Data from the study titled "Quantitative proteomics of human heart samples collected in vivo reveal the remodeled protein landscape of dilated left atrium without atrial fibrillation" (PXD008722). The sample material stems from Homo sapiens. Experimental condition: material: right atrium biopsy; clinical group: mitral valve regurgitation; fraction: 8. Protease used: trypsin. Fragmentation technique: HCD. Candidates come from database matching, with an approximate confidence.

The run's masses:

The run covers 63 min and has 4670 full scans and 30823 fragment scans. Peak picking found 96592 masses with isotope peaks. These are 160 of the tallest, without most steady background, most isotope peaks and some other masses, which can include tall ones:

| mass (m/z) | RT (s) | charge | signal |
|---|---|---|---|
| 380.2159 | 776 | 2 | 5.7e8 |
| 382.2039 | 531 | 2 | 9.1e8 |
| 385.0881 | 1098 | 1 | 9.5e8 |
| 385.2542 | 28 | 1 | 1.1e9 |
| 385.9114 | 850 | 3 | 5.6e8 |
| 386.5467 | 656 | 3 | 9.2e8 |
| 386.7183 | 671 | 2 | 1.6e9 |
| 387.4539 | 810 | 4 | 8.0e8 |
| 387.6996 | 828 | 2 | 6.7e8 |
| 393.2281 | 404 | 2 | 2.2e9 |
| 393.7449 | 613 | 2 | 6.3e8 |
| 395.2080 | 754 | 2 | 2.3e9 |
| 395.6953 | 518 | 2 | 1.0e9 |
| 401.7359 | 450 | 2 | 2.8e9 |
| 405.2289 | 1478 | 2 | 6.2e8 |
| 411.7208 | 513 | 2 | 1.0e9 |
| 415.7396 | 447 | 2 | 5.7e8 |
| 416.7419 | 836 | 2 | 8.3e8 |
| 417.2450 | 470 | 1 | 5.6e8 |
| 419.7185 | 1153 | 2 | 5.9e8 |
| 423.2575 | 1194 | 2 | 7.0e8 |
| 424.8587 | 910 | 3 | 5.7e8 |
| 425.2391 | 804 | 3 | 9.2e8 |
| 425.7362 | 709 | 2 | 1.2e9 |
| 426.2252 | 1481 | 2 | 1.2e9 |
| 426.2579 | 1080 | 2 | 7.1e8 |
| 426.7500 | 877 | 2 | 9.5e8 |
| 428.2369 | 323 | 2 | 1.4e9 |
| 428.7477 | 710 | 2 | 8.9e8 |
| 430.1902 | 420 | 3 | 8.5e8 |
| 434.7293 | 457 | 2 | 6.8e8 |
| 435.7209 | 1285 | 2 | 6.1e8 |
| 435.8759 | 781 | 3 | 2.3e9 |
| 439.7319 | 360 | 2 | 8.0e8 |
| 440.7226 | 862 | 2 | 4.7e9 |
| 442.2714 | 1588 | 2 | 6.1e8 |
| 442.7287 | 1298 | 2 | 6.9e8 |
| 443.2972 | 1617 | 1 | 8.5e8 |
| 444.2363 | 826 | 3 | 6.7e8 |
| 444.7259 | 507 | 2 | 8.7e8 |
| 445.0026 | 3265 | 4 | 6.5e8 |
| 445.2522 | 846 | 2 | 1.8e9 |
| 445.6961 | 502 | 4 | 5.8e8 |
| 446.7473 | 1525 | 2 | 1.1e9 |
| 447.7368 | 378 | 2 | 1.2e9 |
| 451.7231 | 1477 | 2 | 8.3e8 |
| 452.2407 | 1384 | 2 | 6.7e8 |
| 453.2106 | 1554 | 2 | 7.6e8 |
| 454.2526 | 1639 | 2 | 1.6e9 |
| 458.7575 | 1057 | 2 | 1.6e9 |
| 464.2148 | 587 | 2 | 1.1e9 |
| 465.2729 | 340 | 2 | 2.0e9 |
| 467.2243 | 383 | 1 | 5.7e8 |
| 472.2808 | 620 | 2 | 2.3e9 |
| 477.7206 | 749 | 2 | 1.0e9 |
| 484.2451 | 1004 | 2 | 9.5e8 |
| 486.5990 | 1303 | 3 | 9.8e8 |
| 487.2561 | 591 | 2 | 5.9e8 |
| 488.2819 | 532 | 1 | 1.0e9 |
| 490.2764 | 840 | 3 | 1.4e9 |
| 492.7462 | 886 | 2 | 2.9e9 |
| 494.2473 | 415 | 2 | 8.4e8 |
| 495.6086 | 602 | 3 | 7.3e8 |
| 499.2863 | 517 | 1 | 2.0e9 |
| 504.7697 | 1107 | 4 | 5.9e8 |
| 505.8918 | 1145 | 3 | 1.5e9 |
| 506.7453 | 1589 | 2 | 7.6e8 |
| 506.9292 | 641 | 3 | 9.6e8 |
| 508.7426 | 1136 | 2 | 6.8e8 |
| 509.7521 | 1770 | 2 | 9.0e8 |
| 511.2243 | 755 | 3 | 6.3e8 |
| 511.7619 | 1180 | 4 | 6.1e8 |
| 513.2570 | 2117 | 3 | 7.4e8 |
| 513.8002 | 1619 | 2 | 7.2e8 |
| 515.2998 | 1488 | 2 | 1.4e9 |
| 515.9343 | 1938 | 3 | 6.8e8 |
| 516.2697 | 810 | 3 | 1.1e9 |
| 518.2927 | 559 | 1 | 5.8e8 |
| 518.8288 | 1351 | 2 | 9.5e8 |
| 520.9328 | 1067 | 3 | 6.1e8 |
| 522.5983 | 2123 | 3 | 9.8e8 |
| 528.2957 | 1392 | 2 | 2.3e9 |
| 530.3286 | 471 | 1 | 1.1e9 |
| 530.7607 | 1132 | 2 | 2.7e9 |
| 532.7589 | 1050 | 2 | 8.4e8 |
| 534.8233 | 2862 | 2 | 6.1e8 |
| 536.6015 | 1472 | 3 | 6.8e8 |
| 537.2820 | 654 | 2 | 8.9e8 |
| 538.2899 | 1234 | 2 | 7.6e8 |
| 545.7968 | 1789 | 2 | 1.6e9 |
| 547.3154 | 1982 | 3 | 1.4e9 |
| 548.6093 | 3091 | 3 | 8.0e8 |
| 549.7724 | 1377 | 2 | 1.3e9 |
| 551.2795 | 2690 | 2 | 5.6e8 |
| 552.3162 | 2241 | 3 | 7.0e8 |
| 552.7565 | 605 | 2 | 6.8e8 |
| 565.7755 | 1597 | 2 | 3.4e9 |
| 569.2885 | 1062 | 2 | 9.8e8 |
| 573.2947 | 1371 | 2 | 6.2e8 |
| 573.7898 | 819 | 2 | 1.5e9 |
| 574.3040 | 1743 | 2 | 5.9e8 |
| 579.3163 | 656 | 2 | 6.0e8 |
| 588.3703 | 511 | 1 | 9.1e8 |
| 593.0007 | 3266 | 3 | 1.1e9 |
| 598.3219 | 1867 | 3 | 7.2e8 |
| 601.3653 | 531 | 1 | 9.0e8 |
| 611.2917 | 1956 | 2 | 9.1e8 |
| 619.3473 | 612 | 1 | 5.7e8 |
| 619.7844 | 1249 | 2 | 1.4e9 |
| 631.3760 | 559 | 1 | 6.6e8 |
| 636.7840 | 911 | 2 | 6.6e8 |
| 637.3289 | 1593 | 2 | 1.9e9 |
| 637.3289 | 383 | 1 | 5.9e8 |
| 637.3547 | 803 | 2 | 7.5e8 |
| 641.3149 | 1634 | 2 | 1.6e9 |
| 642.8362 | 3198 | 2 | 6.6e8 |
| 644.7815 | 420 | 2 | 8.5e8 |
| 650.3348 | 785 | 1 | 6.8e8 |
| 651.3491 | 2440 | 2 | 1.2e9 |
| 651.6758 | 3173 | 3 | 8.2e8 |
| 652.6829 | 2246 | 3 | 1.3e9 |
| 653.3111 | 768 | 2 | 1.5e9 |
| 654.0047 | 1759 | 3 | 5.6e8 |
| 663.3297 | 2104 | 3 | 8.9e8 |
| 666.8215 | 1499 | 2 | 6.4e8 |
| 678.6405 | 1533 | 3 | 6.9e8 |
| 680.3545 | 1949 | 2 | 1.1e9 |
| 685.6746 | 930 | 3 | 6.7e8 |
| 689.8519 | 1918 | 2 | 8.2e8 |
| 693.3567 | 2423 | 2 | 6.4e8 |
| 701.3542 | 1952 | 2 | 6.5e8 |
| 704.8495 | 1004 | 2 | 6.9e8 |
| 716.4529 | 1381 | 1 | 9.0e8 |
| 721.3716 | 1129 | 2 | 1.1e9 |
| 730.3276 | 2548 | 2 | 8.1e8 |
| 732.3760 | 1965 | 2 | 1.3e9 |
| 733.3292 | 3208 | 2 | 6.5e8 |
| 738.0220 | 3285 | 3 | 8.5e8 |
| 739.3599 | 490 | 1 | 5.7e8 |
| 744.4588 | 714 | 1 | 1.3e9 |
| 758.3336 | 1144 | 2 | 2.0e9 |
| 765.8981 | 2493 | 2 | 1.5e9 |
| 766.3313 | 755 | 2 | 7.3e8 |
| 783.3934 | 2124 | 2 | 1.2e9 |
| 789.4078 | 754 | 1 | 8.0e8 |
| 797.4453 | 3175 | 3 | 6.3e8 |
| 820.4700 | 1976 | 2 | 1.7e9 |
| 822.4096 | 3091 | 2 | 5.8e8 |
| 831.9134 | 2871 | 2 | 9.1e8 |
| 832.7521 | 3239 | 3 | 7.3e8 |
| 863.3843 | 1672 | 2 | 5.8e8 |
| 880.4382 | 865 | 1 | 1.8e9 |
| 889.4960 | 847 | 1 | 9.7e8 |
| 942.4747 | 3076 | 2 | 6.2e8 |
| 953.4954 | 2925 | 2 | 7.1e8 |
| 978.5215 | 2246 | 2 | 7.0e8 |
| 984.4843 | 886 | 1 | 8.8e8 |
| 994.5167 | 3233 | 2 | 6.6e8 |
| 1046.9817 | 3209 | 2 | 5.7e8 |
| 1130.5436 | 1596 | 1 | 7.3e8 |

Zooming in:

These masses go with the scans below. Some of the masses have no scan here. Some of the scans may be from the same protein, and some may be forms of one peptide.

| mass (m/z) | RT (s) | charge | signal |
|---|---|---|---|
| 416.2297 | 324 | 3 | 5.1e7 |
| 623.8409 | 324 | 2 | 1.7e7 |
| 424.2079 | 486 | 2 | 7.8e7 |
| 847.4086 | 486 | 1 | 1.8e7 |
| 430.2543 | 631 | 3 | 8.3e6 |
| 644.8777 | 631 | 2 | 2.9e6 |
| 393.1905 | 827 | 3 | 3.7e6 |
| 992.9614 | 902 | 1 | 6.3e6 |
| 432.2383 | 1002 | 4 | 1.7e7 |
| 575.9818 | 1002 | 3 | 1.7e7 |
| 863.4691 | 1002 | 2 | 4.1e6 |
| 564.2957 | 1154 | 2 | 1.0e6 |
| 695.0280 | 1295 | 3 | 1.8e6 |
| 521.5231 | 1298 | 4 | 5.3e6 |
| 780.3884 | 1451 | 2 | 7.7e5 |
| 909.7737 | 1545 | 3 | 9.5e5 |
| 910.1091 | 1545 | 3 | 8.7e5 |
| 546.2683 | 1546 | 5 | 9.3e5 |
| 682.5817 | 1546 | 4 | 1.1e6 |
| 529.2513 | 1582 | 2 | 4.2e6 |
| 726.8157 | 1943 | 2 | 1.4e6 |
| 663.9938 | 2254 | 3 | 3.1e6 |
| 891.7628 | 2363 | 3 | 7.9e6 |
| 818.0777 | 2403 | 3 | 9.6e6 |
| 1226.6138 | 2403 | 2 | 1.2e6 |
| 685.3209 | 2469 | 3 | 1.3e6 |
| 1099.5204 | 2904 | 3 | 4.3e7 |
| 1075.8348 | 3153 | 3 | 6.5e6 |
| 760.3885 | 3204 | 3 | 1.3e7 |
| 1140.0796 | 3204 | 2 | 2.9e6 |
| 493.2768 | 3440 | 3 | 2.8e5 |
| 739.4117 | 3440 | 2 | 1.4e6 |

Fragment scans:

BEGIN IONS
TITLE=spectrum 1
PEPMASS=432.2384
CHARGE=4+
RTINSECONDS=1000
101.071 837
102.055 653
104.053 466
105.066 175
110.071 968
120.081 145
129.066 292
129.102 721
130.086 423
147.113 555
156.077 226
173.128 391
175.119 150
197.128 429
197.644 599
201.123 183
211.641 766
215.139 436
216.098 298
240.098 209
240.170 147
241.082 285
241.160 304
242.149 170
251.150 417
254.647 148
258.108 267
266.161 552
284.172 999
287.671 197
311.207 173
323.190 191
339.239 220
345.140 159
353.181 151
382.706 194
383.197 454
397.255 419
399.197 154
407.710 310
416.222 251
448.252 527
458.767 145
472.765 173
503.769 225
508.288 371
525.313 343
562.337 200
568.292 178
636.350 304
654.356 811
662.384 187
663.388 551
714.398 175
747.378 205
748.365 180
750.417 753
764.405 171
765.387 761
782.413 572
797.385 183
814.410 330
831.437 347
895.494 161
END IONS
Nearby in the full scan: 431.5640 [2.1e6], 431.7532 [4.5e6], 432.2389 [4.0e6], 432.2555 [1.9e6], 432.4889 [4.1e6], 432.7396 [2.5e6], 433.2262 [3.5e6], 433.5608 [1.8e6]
Fragment matches:
y1 +K	147.113
y2 +H	284.172
y3 +L	397.255
y4 +Q	525.313
y5 +E	654.356
y6 +Q	782.413
y7 +I	895.494
y7++	448.252
b2++ +KK	129.102
b5++ +VMS	287.671
b7 +QE	831.437
b7++	416.222
b8++ +I	472.765
y1-NH3	130.086
y2-H2O	266.161
y4-NH3	508.288
y4-NH3++	254.647
y5-H2O	636.350
y6-H2O	764.405
y6-NH3	765.387
y6-H2O++	382.706
y6-NH3++	383.197
y8-H2O++	503.769
y9-NH3++	568.292
b2-NH3	240.170
b3-NH3	339.239
b7-NH3	814.410
b7-NH3++	407.710
internal SQ	216.098
internal QE-H2O	240.098
internal IQ	242.149
internal LH	251.150
internal QE	258.108
internal SQE	345.140
Imm-Q	101.071
Imm-E	102.055
Imm-M	104.053
Imm-H	110.071
Interpretation: KKVMSQEIQEQLHK
Certainty: 99%
Protein: Cytoplasmic dynein 1 heavy chain 1 (DYNC1H1, Q14204)

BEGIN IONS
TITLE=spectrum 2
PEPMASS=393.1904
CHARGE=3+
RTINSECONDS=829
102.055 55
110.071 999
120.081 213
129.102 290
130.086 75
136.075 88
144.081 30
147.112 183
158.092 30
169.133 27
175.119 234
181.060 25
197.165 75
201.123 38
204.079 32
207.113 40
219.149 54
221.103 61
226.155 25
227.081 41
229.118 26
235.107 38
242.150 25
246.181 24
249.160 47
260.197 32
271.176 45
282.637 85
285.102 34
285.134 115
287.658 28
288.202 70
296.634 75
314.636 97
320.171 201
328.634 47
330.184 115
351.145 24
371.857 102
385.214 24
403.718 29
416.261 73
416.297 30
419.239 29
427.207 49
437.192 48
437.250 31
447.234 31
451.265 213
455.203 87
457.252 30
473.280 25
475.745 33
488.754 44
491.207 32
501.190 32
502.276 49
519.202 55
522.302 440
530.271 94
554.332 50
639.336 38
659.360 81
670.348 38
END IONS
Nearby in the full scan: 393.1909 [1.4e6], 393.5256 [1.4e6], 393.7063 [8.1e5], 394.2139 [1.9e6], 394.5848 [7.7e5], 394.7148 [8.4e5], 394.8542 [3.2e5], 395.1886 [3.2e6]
Fragment matches:
y1 +R	175.119
y2 +I	288.202
y3 +Y	451.265
y4 +A	522.302
y5 +H	659.360
y5++	330.184
y6++ +F	403.718
y7++ +S	447.234
b2 +HM(ox)	285.102
b4 +SF	519.202
b5++ +H	328.634
y1-NH3	158.092
y2-NH3	271.176
b2-CH4SO	221.103
b4-CH4SO	455.203
b4-H2O	501.190
a4	491.207
parent-CH4SO+++	371.857
internal SF-CO	207.113
internal SF	235.107
internal FH	285.134
Imm-H	110.071
Imm-F	120.081
Imm-Y	136.075
Interpretation: HM(ox)SFHAYIR
Certainty: 99%
Protein: Nuclear protein localization protein 4 homolog (NPLOC4, Q8TAT6)

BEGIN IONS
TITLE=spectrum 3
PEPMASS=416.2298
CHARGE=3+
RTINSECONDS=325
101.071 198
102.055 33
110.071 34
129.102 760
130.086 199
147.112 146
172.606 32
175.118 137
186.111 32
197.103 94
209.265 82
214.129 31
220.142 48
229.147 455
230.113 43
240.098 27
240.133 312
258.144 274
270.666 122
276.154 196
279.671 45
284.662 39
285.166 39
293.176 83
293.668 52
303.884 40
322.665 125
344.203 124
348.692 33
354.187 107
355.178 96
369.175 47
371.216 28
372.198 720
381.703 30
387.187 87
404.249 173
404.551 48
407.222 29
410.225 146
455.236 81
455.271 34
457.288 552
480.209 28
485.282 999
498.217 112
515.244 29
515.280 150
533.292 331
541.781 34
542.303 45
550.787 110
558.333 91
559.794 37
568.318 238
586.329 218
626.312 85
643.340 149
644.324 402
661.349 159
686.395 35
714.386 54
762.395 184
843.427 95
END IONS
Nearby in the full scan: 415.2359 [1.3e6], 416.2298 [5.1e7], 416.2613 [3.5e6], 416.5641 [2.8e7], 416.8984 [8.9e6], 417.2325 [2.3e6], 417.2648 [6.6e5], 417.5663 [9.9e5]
Fragment matches:
y1 +K	147.112
y2 +E	276.154
y3 +K	404.249
y4 +E	533.292
y5 +Q	661.349
y6 +T	762.395
y6++	381.703
b2 +GR	214.129
b3 +A	285.166
b4 +S	372.198
b5 +L	485.282
b6 +T	586.329
b6++	293.668
b7 +Q	714.386
b8 +E	843.427
b10++ +KE	550.787
y1-H2O	129.102
y1-NH3	130.086
y2-H2O	258.144
y4-H2O	515.280
y5-H2O	643.340
y5-NH3	644.324
y5-NH3++	322.665
b2-NH3	197.103
b4-H2O	354.187
b6-H2O	568.318
b6-H2O++	284.662
b7-H2O++	348.692
b10-H2O++	541.781
a4	344.203
a5	457.288
a6	558.333
a7	686.395
parent-H2O+++	410.225
internal TQ	230.113
internal EKE-H2O	369.175
internal EKE	387.187
internal QEKE	515.244
Imm-Q	101.071
Imm-E	102.055
Interpretation: GRASLTQEKEK
Certainty: 99%
Protein: NADP-dependent malic enzyme (ME1, P48163)

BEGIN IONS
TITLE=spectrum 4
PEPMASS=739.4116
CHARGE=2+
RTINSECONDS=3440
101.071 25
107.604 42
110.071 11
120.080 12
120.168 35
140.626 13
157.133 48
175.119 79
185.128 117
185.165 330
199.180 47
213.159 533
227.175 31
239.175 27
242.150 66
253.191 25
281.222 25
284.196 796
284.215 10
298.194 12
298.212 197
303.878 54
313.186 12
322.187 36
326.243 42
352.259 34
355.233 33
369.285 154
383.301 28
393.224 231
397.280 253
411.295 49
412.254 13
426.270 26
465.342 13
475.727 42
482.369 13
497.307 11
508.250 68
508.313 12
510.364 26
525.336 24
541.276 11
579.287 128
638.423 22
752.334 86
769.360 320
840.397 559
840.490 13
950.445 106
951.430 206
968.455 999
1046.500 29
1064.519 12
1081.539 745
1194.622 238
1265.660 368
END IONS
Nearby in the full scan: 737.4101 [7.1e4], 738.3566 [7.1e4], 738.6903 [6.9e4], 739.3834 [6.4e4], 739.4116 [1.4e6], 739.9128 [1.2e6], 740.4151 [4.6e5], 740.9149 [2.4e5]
Fragment matches:
y1 +R	175.119
y2 +F	322.187
y3 +A	393.224
y4 +D	508.250
y5 +A	579.287
y6 +W(kyn)	769.360
y7 +A	840.397
y8 +Q	968.455
y9 +I	1081.539
y9++	541.276
y10 +L	1194.622
y11 +A	1265.660
b2 +VL	213.159
b3 +A	284.196
b4 +L	397.280
b5 +I	510.364
b6 +Q	638.423
y6-NH3	752.334
y8-H2O	950.445
y8-NH3	951.430
y8-H2O++	475.727
y9-NH3	1064.519
a2	185.165
a4	369.285
a5	482.369
internal LA-CO	157.133
internal LA	185.128
internal LI-CO	199.180
internal LI	227.175
internal IQ	242.150
internal LAL	298.212
internal IQA	313.186
internal LIQ	355.233
internal LALI	411.295
internal ALIQ	426.270
Imm-Q	101.071
Imm-F	120.080
Interpretation: VLALIQAW(kyn)ADAFR
Certainty: 90%
Protein: TOM1-like protein 2 (TOM1L2, Q6ZVM7)

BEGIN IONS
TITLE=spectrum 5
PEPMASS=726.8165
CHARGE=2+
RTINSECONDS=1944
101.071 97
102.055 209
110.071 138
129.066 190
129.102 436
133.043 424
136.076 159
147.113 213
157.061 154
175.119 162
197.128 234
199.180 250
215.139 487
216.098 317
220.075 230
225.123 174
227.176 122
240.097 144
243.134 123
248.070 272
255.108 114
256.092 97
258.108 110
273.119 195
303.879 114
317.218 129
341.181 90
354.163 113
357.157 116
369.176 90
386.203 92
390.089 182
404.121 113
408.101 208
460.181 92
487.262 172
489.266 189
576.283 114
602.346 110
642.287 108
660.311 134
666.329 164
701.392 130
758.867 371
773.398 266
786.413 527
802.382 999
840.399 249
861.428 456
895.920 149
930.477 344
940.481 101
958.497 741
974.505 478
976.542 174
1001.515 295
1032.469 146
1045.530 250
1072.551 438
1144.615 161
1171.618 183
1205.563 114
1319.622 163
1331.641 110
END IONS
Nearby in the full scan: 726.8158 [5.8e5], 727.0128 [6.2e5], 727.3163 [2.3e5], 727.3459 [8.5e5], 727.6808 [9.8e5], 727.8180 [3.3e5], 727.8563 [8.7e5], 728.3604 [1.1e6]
Fragment matches:
y1 +K	147.113
y3 +GI	317.218
y5 +GD	489.266
y6 +I	602.346
y9 +P(ox)GW	958.497
y10 +S	1045.530
y11 +C(cam)	1205.563
b2 +C(cam)S	248.070
b3 +C(cam)	408.101
y1-H2O	129.102
y7-NH3++	386.203
y9-H2O	940.481
b3-H2O	390.089
a1	133.043
a2	220.075
internal SP(ox)G-H2O	240.097
internal SP(ox)G	258.108
internal P(ox)GW	357.157
internal P(ox)GWIGD	642.287
Interpretation: C(cam)SC(cam)SP(ox)GWIGDGIK
Certainty: 55%
Could also be: C(cam)SC(cam)SPGW(ox)IGDGIK, 15%; none of these, 30%
Protein: Fibrillin-1 (FBN1, P35555), if the peptide is right

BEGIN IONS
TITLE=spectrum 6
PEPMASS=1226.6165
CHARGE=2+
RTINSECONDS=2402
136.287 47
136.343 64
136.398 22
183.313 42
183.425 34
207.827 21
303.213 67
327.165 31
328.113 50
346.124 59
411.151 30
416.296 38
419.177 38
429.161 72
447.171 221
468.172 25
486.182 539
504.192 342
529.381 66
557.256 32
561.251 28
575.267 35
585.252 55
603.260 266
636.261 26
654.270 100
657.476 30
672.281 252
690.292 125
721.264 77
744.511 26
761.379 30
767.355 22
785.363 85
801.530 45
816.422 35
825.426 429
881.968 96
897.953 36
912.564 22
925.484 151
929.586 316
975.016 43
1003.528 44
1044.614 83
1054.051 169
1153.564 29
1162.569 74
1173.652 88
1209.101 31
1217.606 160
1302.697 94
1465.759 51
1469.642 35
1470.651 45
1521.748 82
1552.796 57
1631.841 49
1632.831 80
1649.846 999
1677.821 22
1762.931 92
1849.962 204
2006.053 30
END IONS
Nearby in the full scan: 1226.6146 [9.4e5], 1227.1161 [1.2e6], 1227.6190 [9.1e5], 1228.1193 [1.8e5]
Fragment matches:
y2 +RK	303.213
y3 +I	416.296
y4 +L	529.381
y5 +K	657.476
y6 +S	744.511
y7 +G	801.530
y8 +Q	929.586
y9 +D	1044.614
y10 +E	1173.652
y11 +E	1302.697
y12 +Y	1465.759
y13 +S	1552.796
y14 +P	1649.846
y14++	825.426
y15 +L	1762.931
y15++	881.968
y16 +S	1849.962
y16++	925.484
y17++ +V	975.016
y18 +G	2006.053
y18++	1003.528
y19++ +T	1054.051
b3 +(ac)-STD	346.124
b4 +T	447.171
b5 +G	504.192
b6 +V	603.260
b7 +S	690.292
b21++	1153.564
y8-NH3	912.564
y14-H2O	1631.841
y14-NH3	1632.831
y14-H2O++	816.422
b3-H2O	328.113
b4-H2O	429.161
b5-H2O	486.182
b6-H2O	585.252
b7-H2O	672.281
b8-H2O	785.363
a4	419.177
a6	575.267
parent-H2O++	1217.606
internal PSYEED	721.264
Interpretation: (ac)-STDTGVSLPSYEEDQGSKLIRK
Certainty: 99%
Protein: HIG1 domain family member 1A, mitochondrial (HIGD1A, Q9Y241)

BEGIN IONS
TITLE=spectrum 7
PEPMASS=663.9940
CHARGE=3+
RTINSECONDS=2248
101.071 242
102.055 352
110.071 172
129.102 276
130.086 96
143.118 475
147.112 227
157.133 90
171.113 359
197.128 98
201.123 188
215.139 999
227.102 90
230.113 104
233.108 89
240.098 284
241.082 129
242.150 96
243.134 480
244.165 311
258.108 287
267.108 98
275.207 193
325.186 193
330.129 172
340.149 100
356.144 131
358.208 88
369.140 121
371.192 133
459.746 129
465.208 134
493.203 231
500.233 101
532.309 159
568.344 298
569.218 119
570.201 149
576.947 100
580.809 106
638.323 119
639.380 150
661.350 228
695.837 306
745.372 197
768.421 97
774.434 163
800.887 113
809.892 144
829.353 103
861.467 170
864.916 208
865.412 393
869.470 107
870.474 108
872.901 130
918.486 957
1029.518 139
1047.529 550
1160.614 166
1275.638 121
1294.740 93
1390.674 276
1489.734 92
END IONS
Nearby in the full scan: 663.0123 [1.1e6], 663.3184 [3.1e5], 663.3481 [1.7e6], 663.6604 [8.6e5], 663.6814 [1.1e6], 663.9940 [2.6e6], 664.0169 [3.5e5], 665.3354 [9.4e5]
Fragment matches:
y1 +K	147.112
y2 +K	275.207
y4 +QE	532.309
y5 +E	661.350
y6 +L	774.434
y7 +S	861.467
y8 +G	918.486
y8++	459.746
y9 +E	1047.529
y10 +L	1160.614
y10++	580.809
y11 +D	1275.638
y11++	638.323
y12 +D	1390.674
y12++	695.837
b2 +LE	243.134
b3 +Q	371.192
y1-H2O	129.102
y1-NH3	130.086
y9-H2O	1029.518
y15-H2O++	865.412
a2	215.139
internal SL	201.123
internal QT	230.113
internal EQ-H2O	240.098
internal EQ	258.108
internal LEQE	500.233
Imm-Q	101.071
Imm-E	102.055
Interpretation: LEQQTDDLEGSLEQEKK
Certainty: 99%
Protein: Myosin-13 (MYH13, Q9UKX3)

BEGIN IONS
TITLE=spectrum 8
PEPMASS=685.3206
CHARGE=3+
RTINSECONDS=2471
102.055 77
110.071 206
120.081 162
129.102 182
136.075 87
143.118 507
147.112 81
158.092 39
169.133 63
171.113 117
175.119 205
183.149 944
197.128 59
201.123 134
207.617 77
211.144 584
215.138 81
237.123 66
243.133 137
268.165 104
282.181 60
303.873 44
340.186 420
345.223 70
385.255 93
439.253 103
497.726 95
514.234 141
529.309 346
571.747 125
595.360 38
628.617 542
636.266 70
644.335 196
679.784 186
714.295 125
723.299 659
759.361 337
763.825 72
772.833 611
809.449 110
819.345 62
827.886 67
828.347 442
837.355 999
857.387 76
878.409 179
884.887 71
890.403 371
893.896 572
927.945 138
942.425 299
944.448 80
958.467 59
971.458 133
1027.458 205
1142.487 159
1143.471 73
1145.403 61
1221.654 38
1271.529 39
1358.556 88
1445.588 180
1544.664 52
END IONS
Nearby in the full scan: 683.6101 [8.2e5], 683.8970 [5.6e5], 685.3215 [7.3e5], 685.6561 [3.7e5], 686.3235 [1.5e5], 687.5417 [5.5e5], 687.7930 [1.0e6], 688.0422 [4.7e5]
Fragment matches:
y1 +R	175.119
y3 +PI	385.255
y5 +GS	529.309
y6 +D	644.335
y7 +D	759.361
y8 +M	890.403
y9 +H	1027.458
y9++	514.234
y10 +D	1142.487
y10++	571.747
y11 +E	1271.529
y11++	636.266
y12 +S	1358.556
y12++	679.784
y13 +S	1445.588
y13++	723.299
y14 +V	1544.664
y14++	772.833
y15++ +E	837.355
y16++ +L	893.896
y17++ +P	942.425
y17+++	628.617
b2 +GL	171.113
b3 +P	268.165
y1-NH3	158.092
y13-H2O++	714.295
y14-H2O++	763.825
y15-H2O++	828.347
y16-H2O++	884.887
a2	143.118
internal LP-CO	183.149
internal LP	211.144
internal LE-CO	215.138
internal LE	243.133
internal PLE	340.186
internal PLEV	439.253
Imm-E	102.055
Imm-H	110.071
Interpretation: GLPLEVSSEDHMDDGSPIR
Certainty: 99%
Protein: 5-oxoprolinase (OPLAH, O14841)

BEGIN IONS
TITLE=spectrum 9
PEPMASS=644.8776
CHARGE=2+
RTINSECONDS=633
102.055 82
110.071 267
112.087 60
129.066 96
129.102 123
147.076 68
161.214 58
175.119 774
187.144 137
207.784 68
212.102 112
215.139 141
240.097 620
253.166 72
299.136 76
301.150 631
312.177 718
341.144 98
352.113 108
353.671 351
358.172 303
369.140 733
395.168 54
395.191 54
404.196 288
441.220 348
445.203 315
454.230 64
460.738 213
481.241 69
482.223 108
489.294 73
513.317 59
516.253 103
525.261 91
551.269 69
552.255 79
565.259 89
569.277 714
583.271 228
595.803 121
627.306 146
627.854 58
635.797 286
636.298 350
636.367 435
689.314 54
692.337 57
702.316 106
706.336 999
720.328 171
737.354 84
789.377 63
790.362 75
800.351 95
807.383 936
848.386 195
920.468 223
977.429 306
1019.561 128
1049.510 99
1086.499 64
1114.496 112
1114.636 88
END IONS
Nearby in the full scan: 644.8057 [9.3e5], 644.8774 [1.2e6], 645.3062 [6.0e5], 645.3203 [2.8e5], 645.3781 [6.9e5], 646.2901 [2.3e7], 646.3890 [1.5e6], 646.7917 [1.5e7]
Fragment matches:
y1 +R	175.119
y4 +PIQ	513.317
y8	1019.561
b9	1114.636
b2-NH3	253.166
parent-NH3++	636.367
Imm-R-NH3	112.087
Interpretation: IRNTKYPIQR
Certainty: 90%
Protein: Cytoplasmic dynein 1 heavy chain 1 (DYNC1H1, Q14204)

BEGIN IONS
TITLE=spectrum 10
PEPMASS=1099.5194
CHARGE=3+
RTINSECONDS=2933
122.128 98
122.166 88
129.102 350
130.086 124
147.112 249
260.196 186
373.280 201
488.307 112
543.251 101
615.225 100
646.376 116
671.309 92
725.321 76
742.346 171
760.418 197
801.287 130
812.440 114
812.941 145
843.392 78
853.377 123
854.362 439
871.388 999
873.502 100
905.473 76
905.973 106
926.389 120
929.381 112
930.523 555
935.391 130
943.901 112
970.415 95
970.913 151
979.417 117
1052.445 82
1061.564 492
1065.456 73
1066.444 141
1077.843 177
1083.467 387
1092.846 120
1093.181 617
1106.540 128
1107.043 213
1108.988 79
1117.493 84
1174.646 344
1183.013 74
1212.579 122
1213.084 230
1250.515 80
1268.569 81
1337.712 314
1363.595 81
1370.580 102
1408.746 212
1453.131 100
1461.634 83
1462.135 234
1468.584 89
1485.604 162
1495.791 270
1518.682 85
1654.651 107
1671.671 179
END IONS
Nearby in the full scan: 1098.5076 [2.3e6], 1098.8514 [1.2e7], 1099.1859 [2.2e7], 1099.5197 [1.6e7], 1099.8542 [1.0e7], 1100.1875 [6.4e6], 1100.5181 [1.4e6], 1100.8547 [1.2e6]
Fragment matches:
y1 +K	147.112
y2 +L	260.196
y8	905.473
b4	543.251
b5 +Q	671.309
b6 +A	742.346
b7 +E	871.388
b9 +PD	1083.467
b12 +GTE	1370.580
y1-H2O	129.102
y1-NH3	130.086
b6-NH3	725.321
b7-H2O	853.377
b7-NH3	854.362
b9-H2O	1065.456
b9-NH3	1066.444
a7	843.392
Interpretation: QREEQAEPDGTEVADKAGYLM(ox)GLNSAEMLK
Certainty: 90%
Protein: Myosin-13 (MYH13, Q9UKX3)

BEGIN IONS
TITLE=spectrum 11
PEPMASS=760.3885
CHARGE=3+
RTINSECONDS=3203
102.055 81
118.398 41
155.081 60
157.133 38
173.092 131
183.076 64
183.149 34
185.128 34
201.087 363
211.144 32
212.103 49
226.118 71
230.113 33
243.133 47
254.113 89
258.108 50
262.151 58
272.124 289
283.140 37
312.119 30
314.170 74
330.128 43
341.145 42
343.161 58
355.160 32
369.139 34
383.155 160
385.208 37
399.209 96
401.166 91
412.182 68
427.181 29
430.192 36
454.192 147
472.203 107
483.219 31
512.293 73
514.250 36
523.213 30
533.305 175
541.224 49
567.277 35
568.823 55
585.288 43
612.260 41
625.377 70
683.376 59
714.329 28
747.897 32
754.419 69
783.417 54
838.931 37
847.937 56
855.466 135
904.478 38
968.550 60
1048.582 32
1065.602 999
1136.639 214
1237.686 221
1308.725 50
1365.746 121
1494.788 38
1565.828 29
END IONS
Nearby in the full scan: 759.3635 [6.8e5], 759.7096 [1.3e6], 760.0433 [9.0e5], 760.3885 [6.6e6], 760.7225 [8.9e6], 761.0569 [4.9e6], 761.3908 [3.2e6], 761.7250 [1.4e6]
Fragment matches:
y2 +SR	262.151
y3 +H	399.209
y4 +L	512.293
y5 +L	625.377
y6 +E	754.419
y7 +T	855.466
y8 +L	968.550
y9 +P	1065.602
y9++	533.305
y10 +A	1136.639
y10++	568.823
y11 +T	1237.686
y12 +A	1308.725
y13 +G	1365.746
y13++	683.376
y14 +E	1494.788
y14++	747.897
y15 +A	1565.828
y15++	783.417
y16++ +E	847.937
y17++ +I	904.478
b2 +EA	201.087
b3 +A	272.124
b4 +E	401.166
b5 +A	472.203
b6 +I	585.288
b7 +E	714.329
y9-NH3	1048.582
y16-H2O++	838.931
b2-H2O	183.076
b3-H2O	254.113
b4-H2O	383.155
b5-H2O	454.192
b6-H2O	567.277
a1	102.055
a2	173.092
internal AI-CO	157.133
internal PL-CO	183.149
internal AI	185.128
internal PL	211.144
internal GAT-H2O	212.103
internal GAT	230.113
internal IE	243.133
internal AEG	258.108
internal EAE-H2O	312.119
internal EAI	314.170
internal EAE	330.128
internal AAEA	343.161
internal AEAI	385.208
Interpretation: EAAEAIEAEGATAPLTELLHSR
Certainty: 99%
Protein: Catenin beta-1 (CTNNB1, P35222)

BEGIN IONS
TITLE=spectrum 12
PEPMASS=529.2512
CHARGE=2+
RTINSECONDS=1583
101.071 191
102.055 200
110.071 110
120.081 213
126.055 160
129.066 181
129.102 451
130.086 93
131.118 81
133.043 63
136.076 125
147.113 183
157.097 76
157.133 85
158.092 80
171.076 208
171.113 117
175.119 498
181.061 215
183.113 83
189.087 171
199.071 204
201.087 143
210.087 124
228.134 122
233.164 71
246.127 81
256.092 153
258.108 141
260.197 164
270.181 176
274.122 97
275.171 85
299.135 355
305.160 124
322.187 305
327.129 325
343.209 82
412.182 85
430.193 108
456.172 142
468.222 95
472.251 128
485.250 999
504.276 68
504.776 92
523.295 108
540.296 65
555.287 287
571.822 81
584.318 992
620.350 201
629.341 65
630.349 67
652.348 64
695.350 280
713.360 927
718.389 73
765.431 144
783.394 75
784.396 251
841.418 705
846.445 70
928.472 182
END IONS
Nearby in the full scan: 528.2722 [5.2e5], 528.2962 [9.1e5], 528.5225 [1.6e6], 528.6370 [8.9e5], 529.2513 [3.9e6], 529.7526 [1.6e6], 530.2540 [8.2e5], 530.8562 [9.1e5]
Fragment matches:
y1 +R	175.119
y2 +F	322.187
y3 +Y	485.250
y4 +V	584.318
y5 +E	713.360
y6 +A	784.396
y7 +G	841.418
y1-NH3	158.092
y2-NH3	305.160
y3-NH3	468.222
y5-H2O	695.350
b2-H2O	199.071
b3-H2O	256.092
b4-H2O	327.129
b5-H2O	456.172
a1	102.055
a2	189.087
internal GA-CO	101.071
internal GA	129.066
internal AE	201.087
internal GAE	258.108
Imm-F	120.081
Imm-Y	136.076
Interpretation: ESGAEVYFR
Certainty: 99%
Protein: Renalase (RNLS, Q5VYX0)

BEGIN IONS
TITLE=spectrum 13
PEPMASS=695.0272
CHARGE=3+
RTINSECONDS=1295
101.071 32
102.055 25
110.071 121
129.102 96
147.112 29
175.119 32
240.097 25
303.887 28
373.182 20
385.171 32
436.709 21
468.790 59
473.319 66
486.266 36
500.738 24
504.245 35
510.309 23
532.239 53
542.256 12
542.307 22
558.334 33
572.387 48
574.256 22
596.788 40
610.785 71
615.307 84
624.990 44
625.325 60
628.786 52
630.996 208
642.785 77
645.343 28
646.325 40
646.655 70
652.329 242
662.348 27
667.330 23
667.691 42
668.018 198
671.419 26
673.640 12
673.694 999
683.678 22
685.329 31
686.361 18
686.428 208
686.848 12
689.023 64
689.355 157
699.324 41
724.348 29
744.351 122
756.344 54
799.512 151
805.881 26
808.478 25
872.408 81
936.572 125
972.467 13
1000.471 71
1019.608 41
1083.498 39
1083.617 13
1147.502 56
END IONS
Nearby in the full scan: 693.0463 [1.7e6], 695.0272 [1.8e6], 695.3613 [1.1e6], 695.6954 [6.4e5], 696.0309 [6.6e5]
Fragment matches:
y1 +K	147.112
y4 +GLR	473.319
y5 +V	572.387
y6 +N	686.428
y7 +L	799.512
y8 +H	936.572
y8++	468.790
y9++ +M(ox)	542.307
b3 +RSE	373.182
b4 +L	486.266
b5 +E	615.307
b6 +E	744.351
b7 +Q	872.408
b7++	436.709
b8 +Q	1000.471
b8++	500.738
b9 +M(ox)	1147.502
b9++	574.256
b10++ +H	642.785
b11++ +L	699.324
b12++ +N	756.344
b13++ +V	805.881
y1-H2O	129.102
y9-CH4SO	1019.608
y9-CH4SO++	510.309
b9-CH4SO	1083.498
a8	972.467
parent-CH4SO+++	673.694
parent-H2O+++	689.023
parent-NH3+++	689.355
Imm-Q	101.071
Imm-E	102.055
Imm-H	110.071
Interpretation: RSELEEQQM(ox)HLNVGLRK
Certainty: 99%
Protein: Cytoplasmic dynein 1 heavy chain 1 (DYNC1H1, Q14204)

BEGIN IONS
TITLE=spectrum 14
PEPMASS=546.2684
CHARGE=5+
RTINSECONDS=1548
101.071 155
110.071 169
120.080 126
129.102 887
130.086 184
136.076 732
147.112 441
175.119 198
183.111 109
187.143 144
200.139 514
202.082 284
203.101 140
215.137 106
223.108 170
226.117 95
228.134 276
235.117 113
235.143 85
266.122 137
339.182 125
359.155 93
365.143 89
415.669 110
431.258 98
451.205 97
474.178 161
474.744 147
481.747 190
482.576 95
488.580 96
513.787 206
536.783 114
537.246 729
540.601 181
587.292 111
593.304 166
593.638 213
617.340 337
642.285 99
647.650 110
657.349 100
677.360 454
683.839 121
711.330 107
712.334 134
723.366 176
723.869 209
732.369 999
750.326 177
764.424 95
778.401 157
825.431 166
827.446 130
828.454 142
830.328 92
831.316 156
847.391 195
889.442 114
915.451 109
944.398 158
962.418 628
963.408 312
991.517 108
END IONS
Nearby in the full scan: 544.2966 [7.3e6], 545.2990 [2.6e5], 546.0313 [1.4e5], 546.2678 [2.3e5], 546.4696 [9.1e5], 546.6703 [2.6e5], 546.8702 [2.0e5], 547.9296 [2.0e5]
Fragment matches:
y1 +R	175.119
y5	677.360
y5++	339.182
y6 +T	778.401
y7 +H	915.451
y11++	683.839
y12++ +P	732.369
y12+++	488.580
y15++ +SNI	889.442
y15+++	593.304
y16+++ +Y	647.650
b2 +NL	228.134
y12-H2O++	723.366
y12-NH3++	723.869
a2	200.139
internal TEQ	359.155
internal NSY	365.143
Imm-Q	101.071
Imm-H	110.071
Imm-Y	136.076
y15+++ isotope	593.638
Interpretation: NLTEQNSYSNIPHEGKHTPLYER
Certainty: 90%
Protein: Constitutive coactivator of PPAR-gamma-like protein 1 (FAM120A, Q9NZB2) (or a close relative)

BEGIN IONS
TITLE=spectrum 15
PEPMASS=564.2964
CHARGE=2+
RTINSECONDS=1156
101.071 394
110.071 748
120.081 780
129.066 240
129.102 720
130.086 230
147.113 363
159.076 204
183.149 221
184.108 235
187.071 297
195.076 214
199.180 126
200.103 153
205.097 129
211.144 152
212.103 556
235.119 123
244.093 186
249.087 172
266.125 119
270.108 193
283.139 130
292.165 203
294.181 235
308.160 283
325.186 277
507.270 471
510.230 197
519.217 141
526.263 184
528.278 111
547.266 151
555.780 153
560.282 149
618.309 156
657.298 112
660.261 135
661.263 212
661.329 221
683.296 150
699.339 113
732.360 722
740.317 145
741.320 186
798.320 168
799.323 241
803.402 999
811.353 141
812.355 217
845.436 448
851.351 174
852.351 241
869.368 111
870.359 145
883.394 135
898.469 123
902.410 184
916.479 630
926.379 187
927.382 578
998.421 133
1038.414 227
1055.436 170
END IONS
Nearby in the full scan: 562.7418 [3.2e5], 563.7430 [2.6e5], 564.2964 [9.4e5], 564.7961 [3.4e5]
Fragment matches:
y1 +K	147.113
y2 +F	294.181
y4 +HE	560.282
y5 +T	661.329
y6 +A	732.360
y7 +A	803.402
y8 +L	916.479
y9++ +P	507.270
b2 +NP	212.103
b3 +L	325.186
y1-H2O	129.102
y1-NH3	130.086
y8-H2O	898.469
b2-NH3	195.076
b3-NH3	308.160
a2	184.108
parent-NH3++	555.780
internal PL-CO	183.149
internal PL	211.144
Imm-H	110.071
Imm-F	120.081
Interpretation: NPLAATHEFK
Certainty: 99%
Protein: Zinc finger CCCH domain-containing protein 7B (ZC3H7B, Q9UGR2)

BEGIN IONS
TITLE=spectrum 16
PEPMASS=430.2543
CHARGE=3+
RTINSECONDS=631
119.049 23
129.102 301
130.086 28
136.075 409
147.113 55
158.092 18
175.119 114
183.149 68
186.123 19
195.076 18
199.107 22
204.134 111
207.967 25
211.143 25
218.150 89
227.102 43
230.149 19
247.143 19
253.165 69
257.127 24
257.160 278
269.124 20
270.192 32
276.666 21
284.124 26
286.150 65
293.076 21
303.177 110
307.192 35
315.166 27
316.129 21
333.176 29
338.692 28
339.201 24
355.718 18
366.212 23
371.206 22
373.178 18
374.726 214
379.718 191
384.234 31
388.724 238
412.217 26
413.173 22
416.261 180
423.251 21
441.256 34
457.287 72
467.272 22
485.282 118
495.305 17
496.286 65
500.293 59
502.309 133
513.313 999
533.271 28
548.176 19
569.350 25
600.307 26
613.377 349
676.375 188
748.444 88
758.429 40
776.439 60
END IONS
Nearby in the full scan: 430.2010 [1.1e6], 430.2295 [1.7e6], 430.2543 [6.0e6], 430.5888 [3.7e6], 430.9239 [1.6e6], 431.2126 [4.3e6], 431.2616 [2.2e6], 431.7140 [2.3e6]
Fragment matches:
y1 +R	175.119
y2 +Q	303.177
y3 +I	416.261
y4 +P	513.313
y4++	257.160
y5 +Y	676.375
y5++	338.692
b2 +IR	270.192
b3 +N	384.234
b4 +T	485.282
b5 +K	613.377
b5++	307.192
b6 +Y	776.439
b6++	388.724
y1-NH3	158.092
y2-NH3	286.150
y4-H2O	495.305
y4-NH3	496.286
b2-NH3	253.165
b4-H2O	467.272
b6-H2O	758.429
b6-H2O++	379.718
a4	457.287
a6	748.444
internal PI-CO	183.149
internal PI	211.143
internal TK	230.149
internal PIQ	339.201
internal RNTK	500.293
Imm-Y	136.075
Interpretation: IRNTKYPIQR
Certainty: 99%
Protein: Cytoplasmic dynein 1 heavy chain 1 (DYNC1H1, Q14204)

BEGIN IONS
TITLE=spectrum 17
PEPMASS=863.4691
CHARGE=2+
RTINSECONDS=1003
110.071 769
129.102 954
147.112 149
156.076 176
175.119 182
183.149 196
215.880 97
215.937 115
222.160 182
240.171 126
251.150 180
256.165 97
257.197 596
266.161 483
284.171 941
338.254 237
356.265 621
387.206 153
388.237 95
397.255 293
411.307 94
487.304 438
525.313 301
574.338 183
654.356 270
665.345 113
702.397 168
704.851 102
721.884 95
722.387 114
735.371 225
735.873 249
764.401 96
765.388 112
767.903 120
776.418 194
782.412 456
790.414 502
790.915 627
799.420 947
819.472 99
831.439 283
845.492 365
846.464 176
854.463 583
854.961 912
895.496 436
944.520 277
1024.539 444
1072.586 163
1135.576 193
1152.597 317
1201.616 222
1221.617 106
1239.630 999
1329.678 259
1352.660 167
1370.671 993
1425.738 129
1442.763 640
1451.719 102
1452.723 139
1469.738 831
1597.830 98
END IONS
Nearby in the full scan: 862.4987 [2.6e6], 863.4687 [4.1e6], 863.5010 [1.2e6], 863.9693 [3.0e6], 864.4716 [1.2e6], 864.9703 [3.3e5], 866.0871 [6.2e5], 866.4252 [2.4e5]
Same neutral mass as scan 1, in a different charge state and at about the same time. Shared peaks include that scan's b7, y1, y2, y3, y4, y5, y6 and y7.
Fragment matches:
y1 +K	147.112
y2 +H	284.171
y3 +L	397.255
y4 +Q	525.313
y5 +E	654.356
y6 +Q	782.412
y7 +I	895.496
y8 +E	1024.539
y9 +Q	1152.597
y10 +S	1239.630
y11 +M	1370.671
y12 +V	1469.738
y12++	735.371
y13 +K	1597.830
y13++	799.420
b2 +KK	257.197
b3 +V	356.265
b4 +M	487.304
b5 +S	574.338
b6 +Q	702.397
b7 +E	831.439
b8 +I	944.520
b9 +Q	1072.586
b10 +E	1201.616
b11 +Q	1329.678
b11++	665.345
b12 +L	1442.763
b12++	721.884
b13++ +H	790.414
y1-H2O	129.102
y2-H2O	266.161
y6-H2O	764.401
y6-NH3	765.388
y9-NH3	1135.576
y10-H2O	1221.617
y11-H2O	1352.660
y12-H2O	1451.719
y12-NH3	1452.723
b2-NH3	240.171
b3-H2O	338.254
b12-NH3	1425.738
parent-H2O++	854.463
parent-NH3++	854.961
internal LH	251.150
Imm-H	110.071
b12++ isotope	722.387
y12++ isotope	735.873
b13++ isotope	790.915
Interpretation: KKVMSQEIQEQLHK
Certainty: 99%
Protein: Cytoplasmic dynein 1 heavy chain 1 (DYNC1H1, Q14204)

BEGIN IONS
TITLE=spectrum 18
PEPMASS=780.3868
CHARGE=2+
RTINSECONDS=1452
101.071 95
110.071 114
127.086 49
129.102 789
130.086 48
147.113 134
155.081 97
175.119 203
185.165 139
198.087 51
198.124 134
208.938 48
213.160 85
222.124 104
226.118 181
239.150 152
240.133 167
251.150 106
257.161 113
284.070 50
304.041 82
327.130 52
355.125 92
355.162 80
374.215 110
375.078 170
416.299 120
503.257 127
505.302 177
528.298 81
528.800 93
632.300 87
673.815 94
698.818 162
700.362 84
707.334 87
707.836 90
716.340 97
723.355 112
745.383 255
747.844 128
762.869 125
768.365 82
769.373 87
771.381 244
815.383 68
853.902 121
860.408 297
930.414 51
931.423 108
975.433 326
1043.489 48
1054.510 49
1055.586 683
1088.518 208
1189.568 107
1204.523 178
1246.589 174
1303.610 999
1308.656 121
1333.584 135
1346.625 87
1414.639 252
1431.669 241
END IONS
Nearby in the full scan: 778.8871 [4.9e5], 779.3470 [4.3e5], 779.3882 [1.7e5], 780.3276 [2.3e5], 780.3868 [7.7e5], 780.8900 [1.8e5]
Fragment matches:
y1 +R	175.119
y3 +QA	374.215
y4 +E	503.257
y5 +E	632.300
y6 +L	745.383
y7 +D	860.408
y8 +D	975.433
y9 +L	1088.518
y10 +T	1189.568
y11 +G	1246.589
y12 +G	1303.610
y13 +Q	1431.669
y13++	716.340
b2 +KQ	257.161
b7	700.362
b8 +D	815.383
y13-NH3	1414.639
y13-H2O++	707.334
b2-H2O	239.150
b2-NH3	240.133
parent-H2O++	771.381
Imm-Q	101.071
y13-H2O++ isotope	707.836
Interpretation: KQGGTLDDLEEQAR
Certainty: 99%
Protein: Inhibitor of nuclear factor kappa-B kinase subunit beta (IKBKB, O14920)

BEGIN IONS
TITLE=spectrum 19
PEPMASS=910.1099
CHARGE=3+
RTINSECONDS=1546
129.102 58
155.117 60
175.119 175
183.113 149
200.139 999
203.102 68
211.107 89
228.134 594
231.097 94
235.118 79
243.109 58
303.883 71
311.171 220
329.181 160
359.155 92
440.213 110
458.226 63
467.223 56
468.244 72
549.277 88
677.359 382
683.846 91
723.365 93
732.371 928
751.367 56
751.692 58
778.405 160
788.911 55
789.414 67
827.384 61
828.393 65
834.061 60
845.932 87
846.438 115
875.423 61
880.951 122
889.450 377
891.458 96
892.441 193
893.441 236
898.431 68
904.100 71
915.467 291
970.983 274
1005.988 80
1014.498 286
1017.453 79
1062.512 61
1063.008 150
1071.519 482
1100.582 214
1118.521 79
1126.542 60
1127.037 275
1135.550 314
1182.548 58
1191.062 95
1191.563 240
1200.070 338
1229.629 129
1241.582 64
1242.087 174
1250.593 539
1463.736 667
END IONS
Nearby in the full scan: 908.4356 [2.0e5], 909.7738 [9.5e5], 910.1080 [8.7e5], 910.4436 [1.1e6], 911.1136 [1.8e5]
Fragment matches:
y1 +R	175.119
y3 +YE	467.223
y5 +PL	677.359
y6 +T	778.405
y7 +H	915.467
y9 +GK	1100.582
y10 +E	1229.629
y11++ +H	683.846
y12 +P	1463.736
y12++	732.371
y13++ +I	788.911
y14++ +N	845.932
y15++ +S	889.450
y16++ +Y	970.983
y17++ +S	1014.498
y18++ +N	1071.519
y19++ +Q	1135.550
y20++ +E	1200.070
y21++ +T	1250.593
y21+++	834.061
b2 +NL	228.134
b3 +T	329.181
b4 +E	458.226
y12-H2O++	723.365
y17-NH3++	1005.988
y18-H2O++	1062.512
y18-NH3++	1063.008
y19-H2O++	1126.542
y19-NH3++	1127.037
y20-H2O++	1191.062
y20-NH3++	1191.563
y21-H2O++	1241.582
y21-NH3++	1242.087
b2-NH3	211.107
b3-H2O	311.171
b4-H2O	440.213
a2	200.139
parent-NH3+++	904.100
internal TE-CO	203.102
internal TE	231.097
internal PH	235.118
internal QN	243.109
internal TEQ	359.155
internal PHEGK	549.277
y13++ isotope	789.414
y14++ isotope	846.438
Interpretation: NLTEQNSYSNIPHEGKHTPLYER as its M+1 isotope
Certainty: 99%
Protein: Constitutive coactivator of PPAR-gamma-like protein 1 (FAM120A, Q9NZB2) (or a close relative)

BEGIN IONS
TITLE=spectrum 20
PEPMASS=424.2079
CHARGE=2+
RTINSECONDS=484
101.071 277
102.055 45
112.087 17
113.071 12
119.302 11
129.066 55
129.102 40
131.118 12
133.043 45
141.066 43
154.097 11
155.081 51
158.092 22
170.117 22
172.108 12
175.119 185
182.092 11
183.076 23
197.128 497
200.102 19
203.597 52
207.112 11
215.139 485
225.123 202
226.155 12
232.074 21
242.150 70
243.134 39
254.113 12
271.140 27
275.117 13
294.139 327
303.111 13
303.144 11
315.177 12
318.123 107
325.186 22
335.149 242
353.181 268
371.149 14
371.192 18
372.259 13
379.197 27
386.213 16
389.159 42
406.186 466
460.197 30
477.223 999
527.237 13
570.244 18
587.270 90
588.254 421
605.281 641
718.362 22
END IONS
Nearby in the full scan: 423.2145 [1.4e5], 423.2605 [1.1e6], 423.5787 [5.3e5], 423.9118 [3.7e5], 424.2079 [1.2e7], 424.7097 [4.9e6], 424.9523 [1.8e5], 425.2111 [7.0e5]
Fragment matches:
y1 +R	175.119
y2 +C(cam)	335.149
y3 +A	406.186
y4 +A	477.223
y5 +Q	605.281
y5++	303.144
y6 +L	718.362
b2 +EL	243.134
b3 +Q	371.192
y1-NH3	158.092
y2-NH3	318.123
y3-NH3	389.159
y4-NH3	460.197
y5-NH3	588.254
b2-H2O	225.123
b3-H2O	353.181
a1	102.055
a2	215.139
internal QA-CO	172.108
internal QA	200.102
internal AC(cam)	232.074
internal LQ	242.150
internal QAA	271.140
internal AAC(cam)	303.111
Imm-Q	101.071
Imm-R-NH3	112.087
Imm-C(cam)	133.043
Interpretation: ELQAAC(cam)R
Certainty: 99%
Protein: Mitochondrial proton/calcium exchanger protein (LETM1, O95202) (or a close relative)

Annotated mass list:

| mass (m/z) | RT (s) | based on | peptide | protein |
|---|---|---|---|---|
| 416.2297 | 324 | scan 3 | GRASLTQEKEK | ME1 |
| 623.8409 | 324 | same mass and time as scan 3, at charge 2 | GRASLTQEKEK | ME1 |
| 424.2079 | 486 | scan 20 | ELQAAC(cam)R | LETM1 (or a close relative) |
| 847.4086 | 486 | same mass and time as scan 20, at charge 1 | ELQAAC(cam)R | LETM1 (or a close relative) |
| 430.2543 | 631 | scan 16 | IRNTKYPIQR | DYNC1H1 |
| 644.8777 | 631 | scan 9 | IRNTKYPIQR | DYNC1H1 |
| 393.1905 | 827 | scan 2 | HM(ox)SFHAYIR | NPLOC4 |
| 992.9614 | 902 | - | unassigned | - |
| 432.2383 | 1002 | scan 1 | KKVMSQEIQEQLHK | DYNC1H1 |
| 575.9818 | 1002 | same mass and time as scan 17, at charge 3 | KKVMSQEIQEQLHK | DYNC1H1 |
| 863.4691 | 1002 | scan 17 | KKVMSQEIQEQLHK | DYNC1H1 |
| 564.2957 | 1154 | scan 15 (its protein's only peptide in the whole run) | NPLAATHEFK | ZC3H7B (rests on one peptide) |
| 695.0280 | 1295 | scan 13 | RSELEEQQM(ox)HLNVGLRK | DYNC1H1 |
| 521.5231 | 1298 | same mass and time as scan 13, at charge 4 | RSELEEQQM(ox)HLNVGLRK | DYNC1H1 |
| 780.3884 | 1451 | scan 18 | KQGGTLDDLEEQAR | IKBKB |
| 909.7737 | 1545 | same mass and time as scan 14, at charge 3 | NLTEQNSYSNIPHEGKHTPLYER | FAM120A (or a close relative) |
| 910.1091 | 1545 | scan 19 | NLTEQNSYSNIPHEGKHTPLYER as its M+1 isotope | FAM120A (or a close relative) |
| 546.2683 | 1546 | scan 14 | NLTEQNSYSNIPHEGKHTPLYER | FAM120A (or a close relative) |
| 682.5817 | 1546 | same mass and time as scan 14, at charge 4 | NLTEQNSYSNIPHEGKHTPLYER | FAM120A (or a close relative) |
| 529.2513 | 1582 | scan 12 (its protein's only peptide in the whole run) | ESGAEVYFR | RNLS (rests on one peptide) |
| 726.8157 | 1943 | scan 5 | C(cam)SC(cam)SP(ox)GWIGDGIK (uncertain) | FBN1, if the peptide is right |
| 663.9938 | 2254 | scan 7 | LEQQTDDLEGSLEQEKK | MYH13 |
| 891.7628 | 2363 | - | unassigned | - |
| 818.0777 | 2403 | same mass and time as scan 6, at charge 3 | (ac)-STDTGVSLPSYEEDQGSKLIRK | HIGD1A |
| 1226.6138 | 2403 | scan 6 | (ac)-STDTGVSLPSYEEDQGSKLIRK | HIGD1A |
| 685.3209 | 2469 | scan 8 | GLPLEVSSEDHMDDGSPIR | OPLAH |
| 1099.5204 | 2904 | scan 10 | QREEQAEPDGTEVADKAGYLM(ox)GLNSAEMLK | MYH13 |
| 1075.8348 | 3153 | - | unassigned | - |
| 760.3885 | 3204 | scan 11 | EAAEAIEAEGATAPLTELLHSR | CTNNB1 |
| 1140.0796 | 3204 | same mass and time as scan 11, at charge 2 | EAAEAIEAEGATAPLTELLHSR | CTNNB1 |
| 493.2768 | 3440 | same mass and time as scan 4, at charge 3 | VLALIQAW(kyn)ADAFR | TOM1L2 |
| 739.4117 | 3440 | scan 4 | VLALIQAW(kyn)ADAFR | TOM1L2 |

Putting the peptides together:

- Scans 1, 9, 13, 16 and 17: 3 peptides of Cytoplasmic dynein 1 heavy chain 1 (DYNC1H1, Q14204). These scans cover residues 367-376, 3191-3207 and 3253-3266 of its 4646 residues.
- Scans 7 and 10: 2 peptides of Myosin-13 (MYH13, Q9UKX3). These scans cover residues 370-399 and 1031-1047 of its 1938 residues.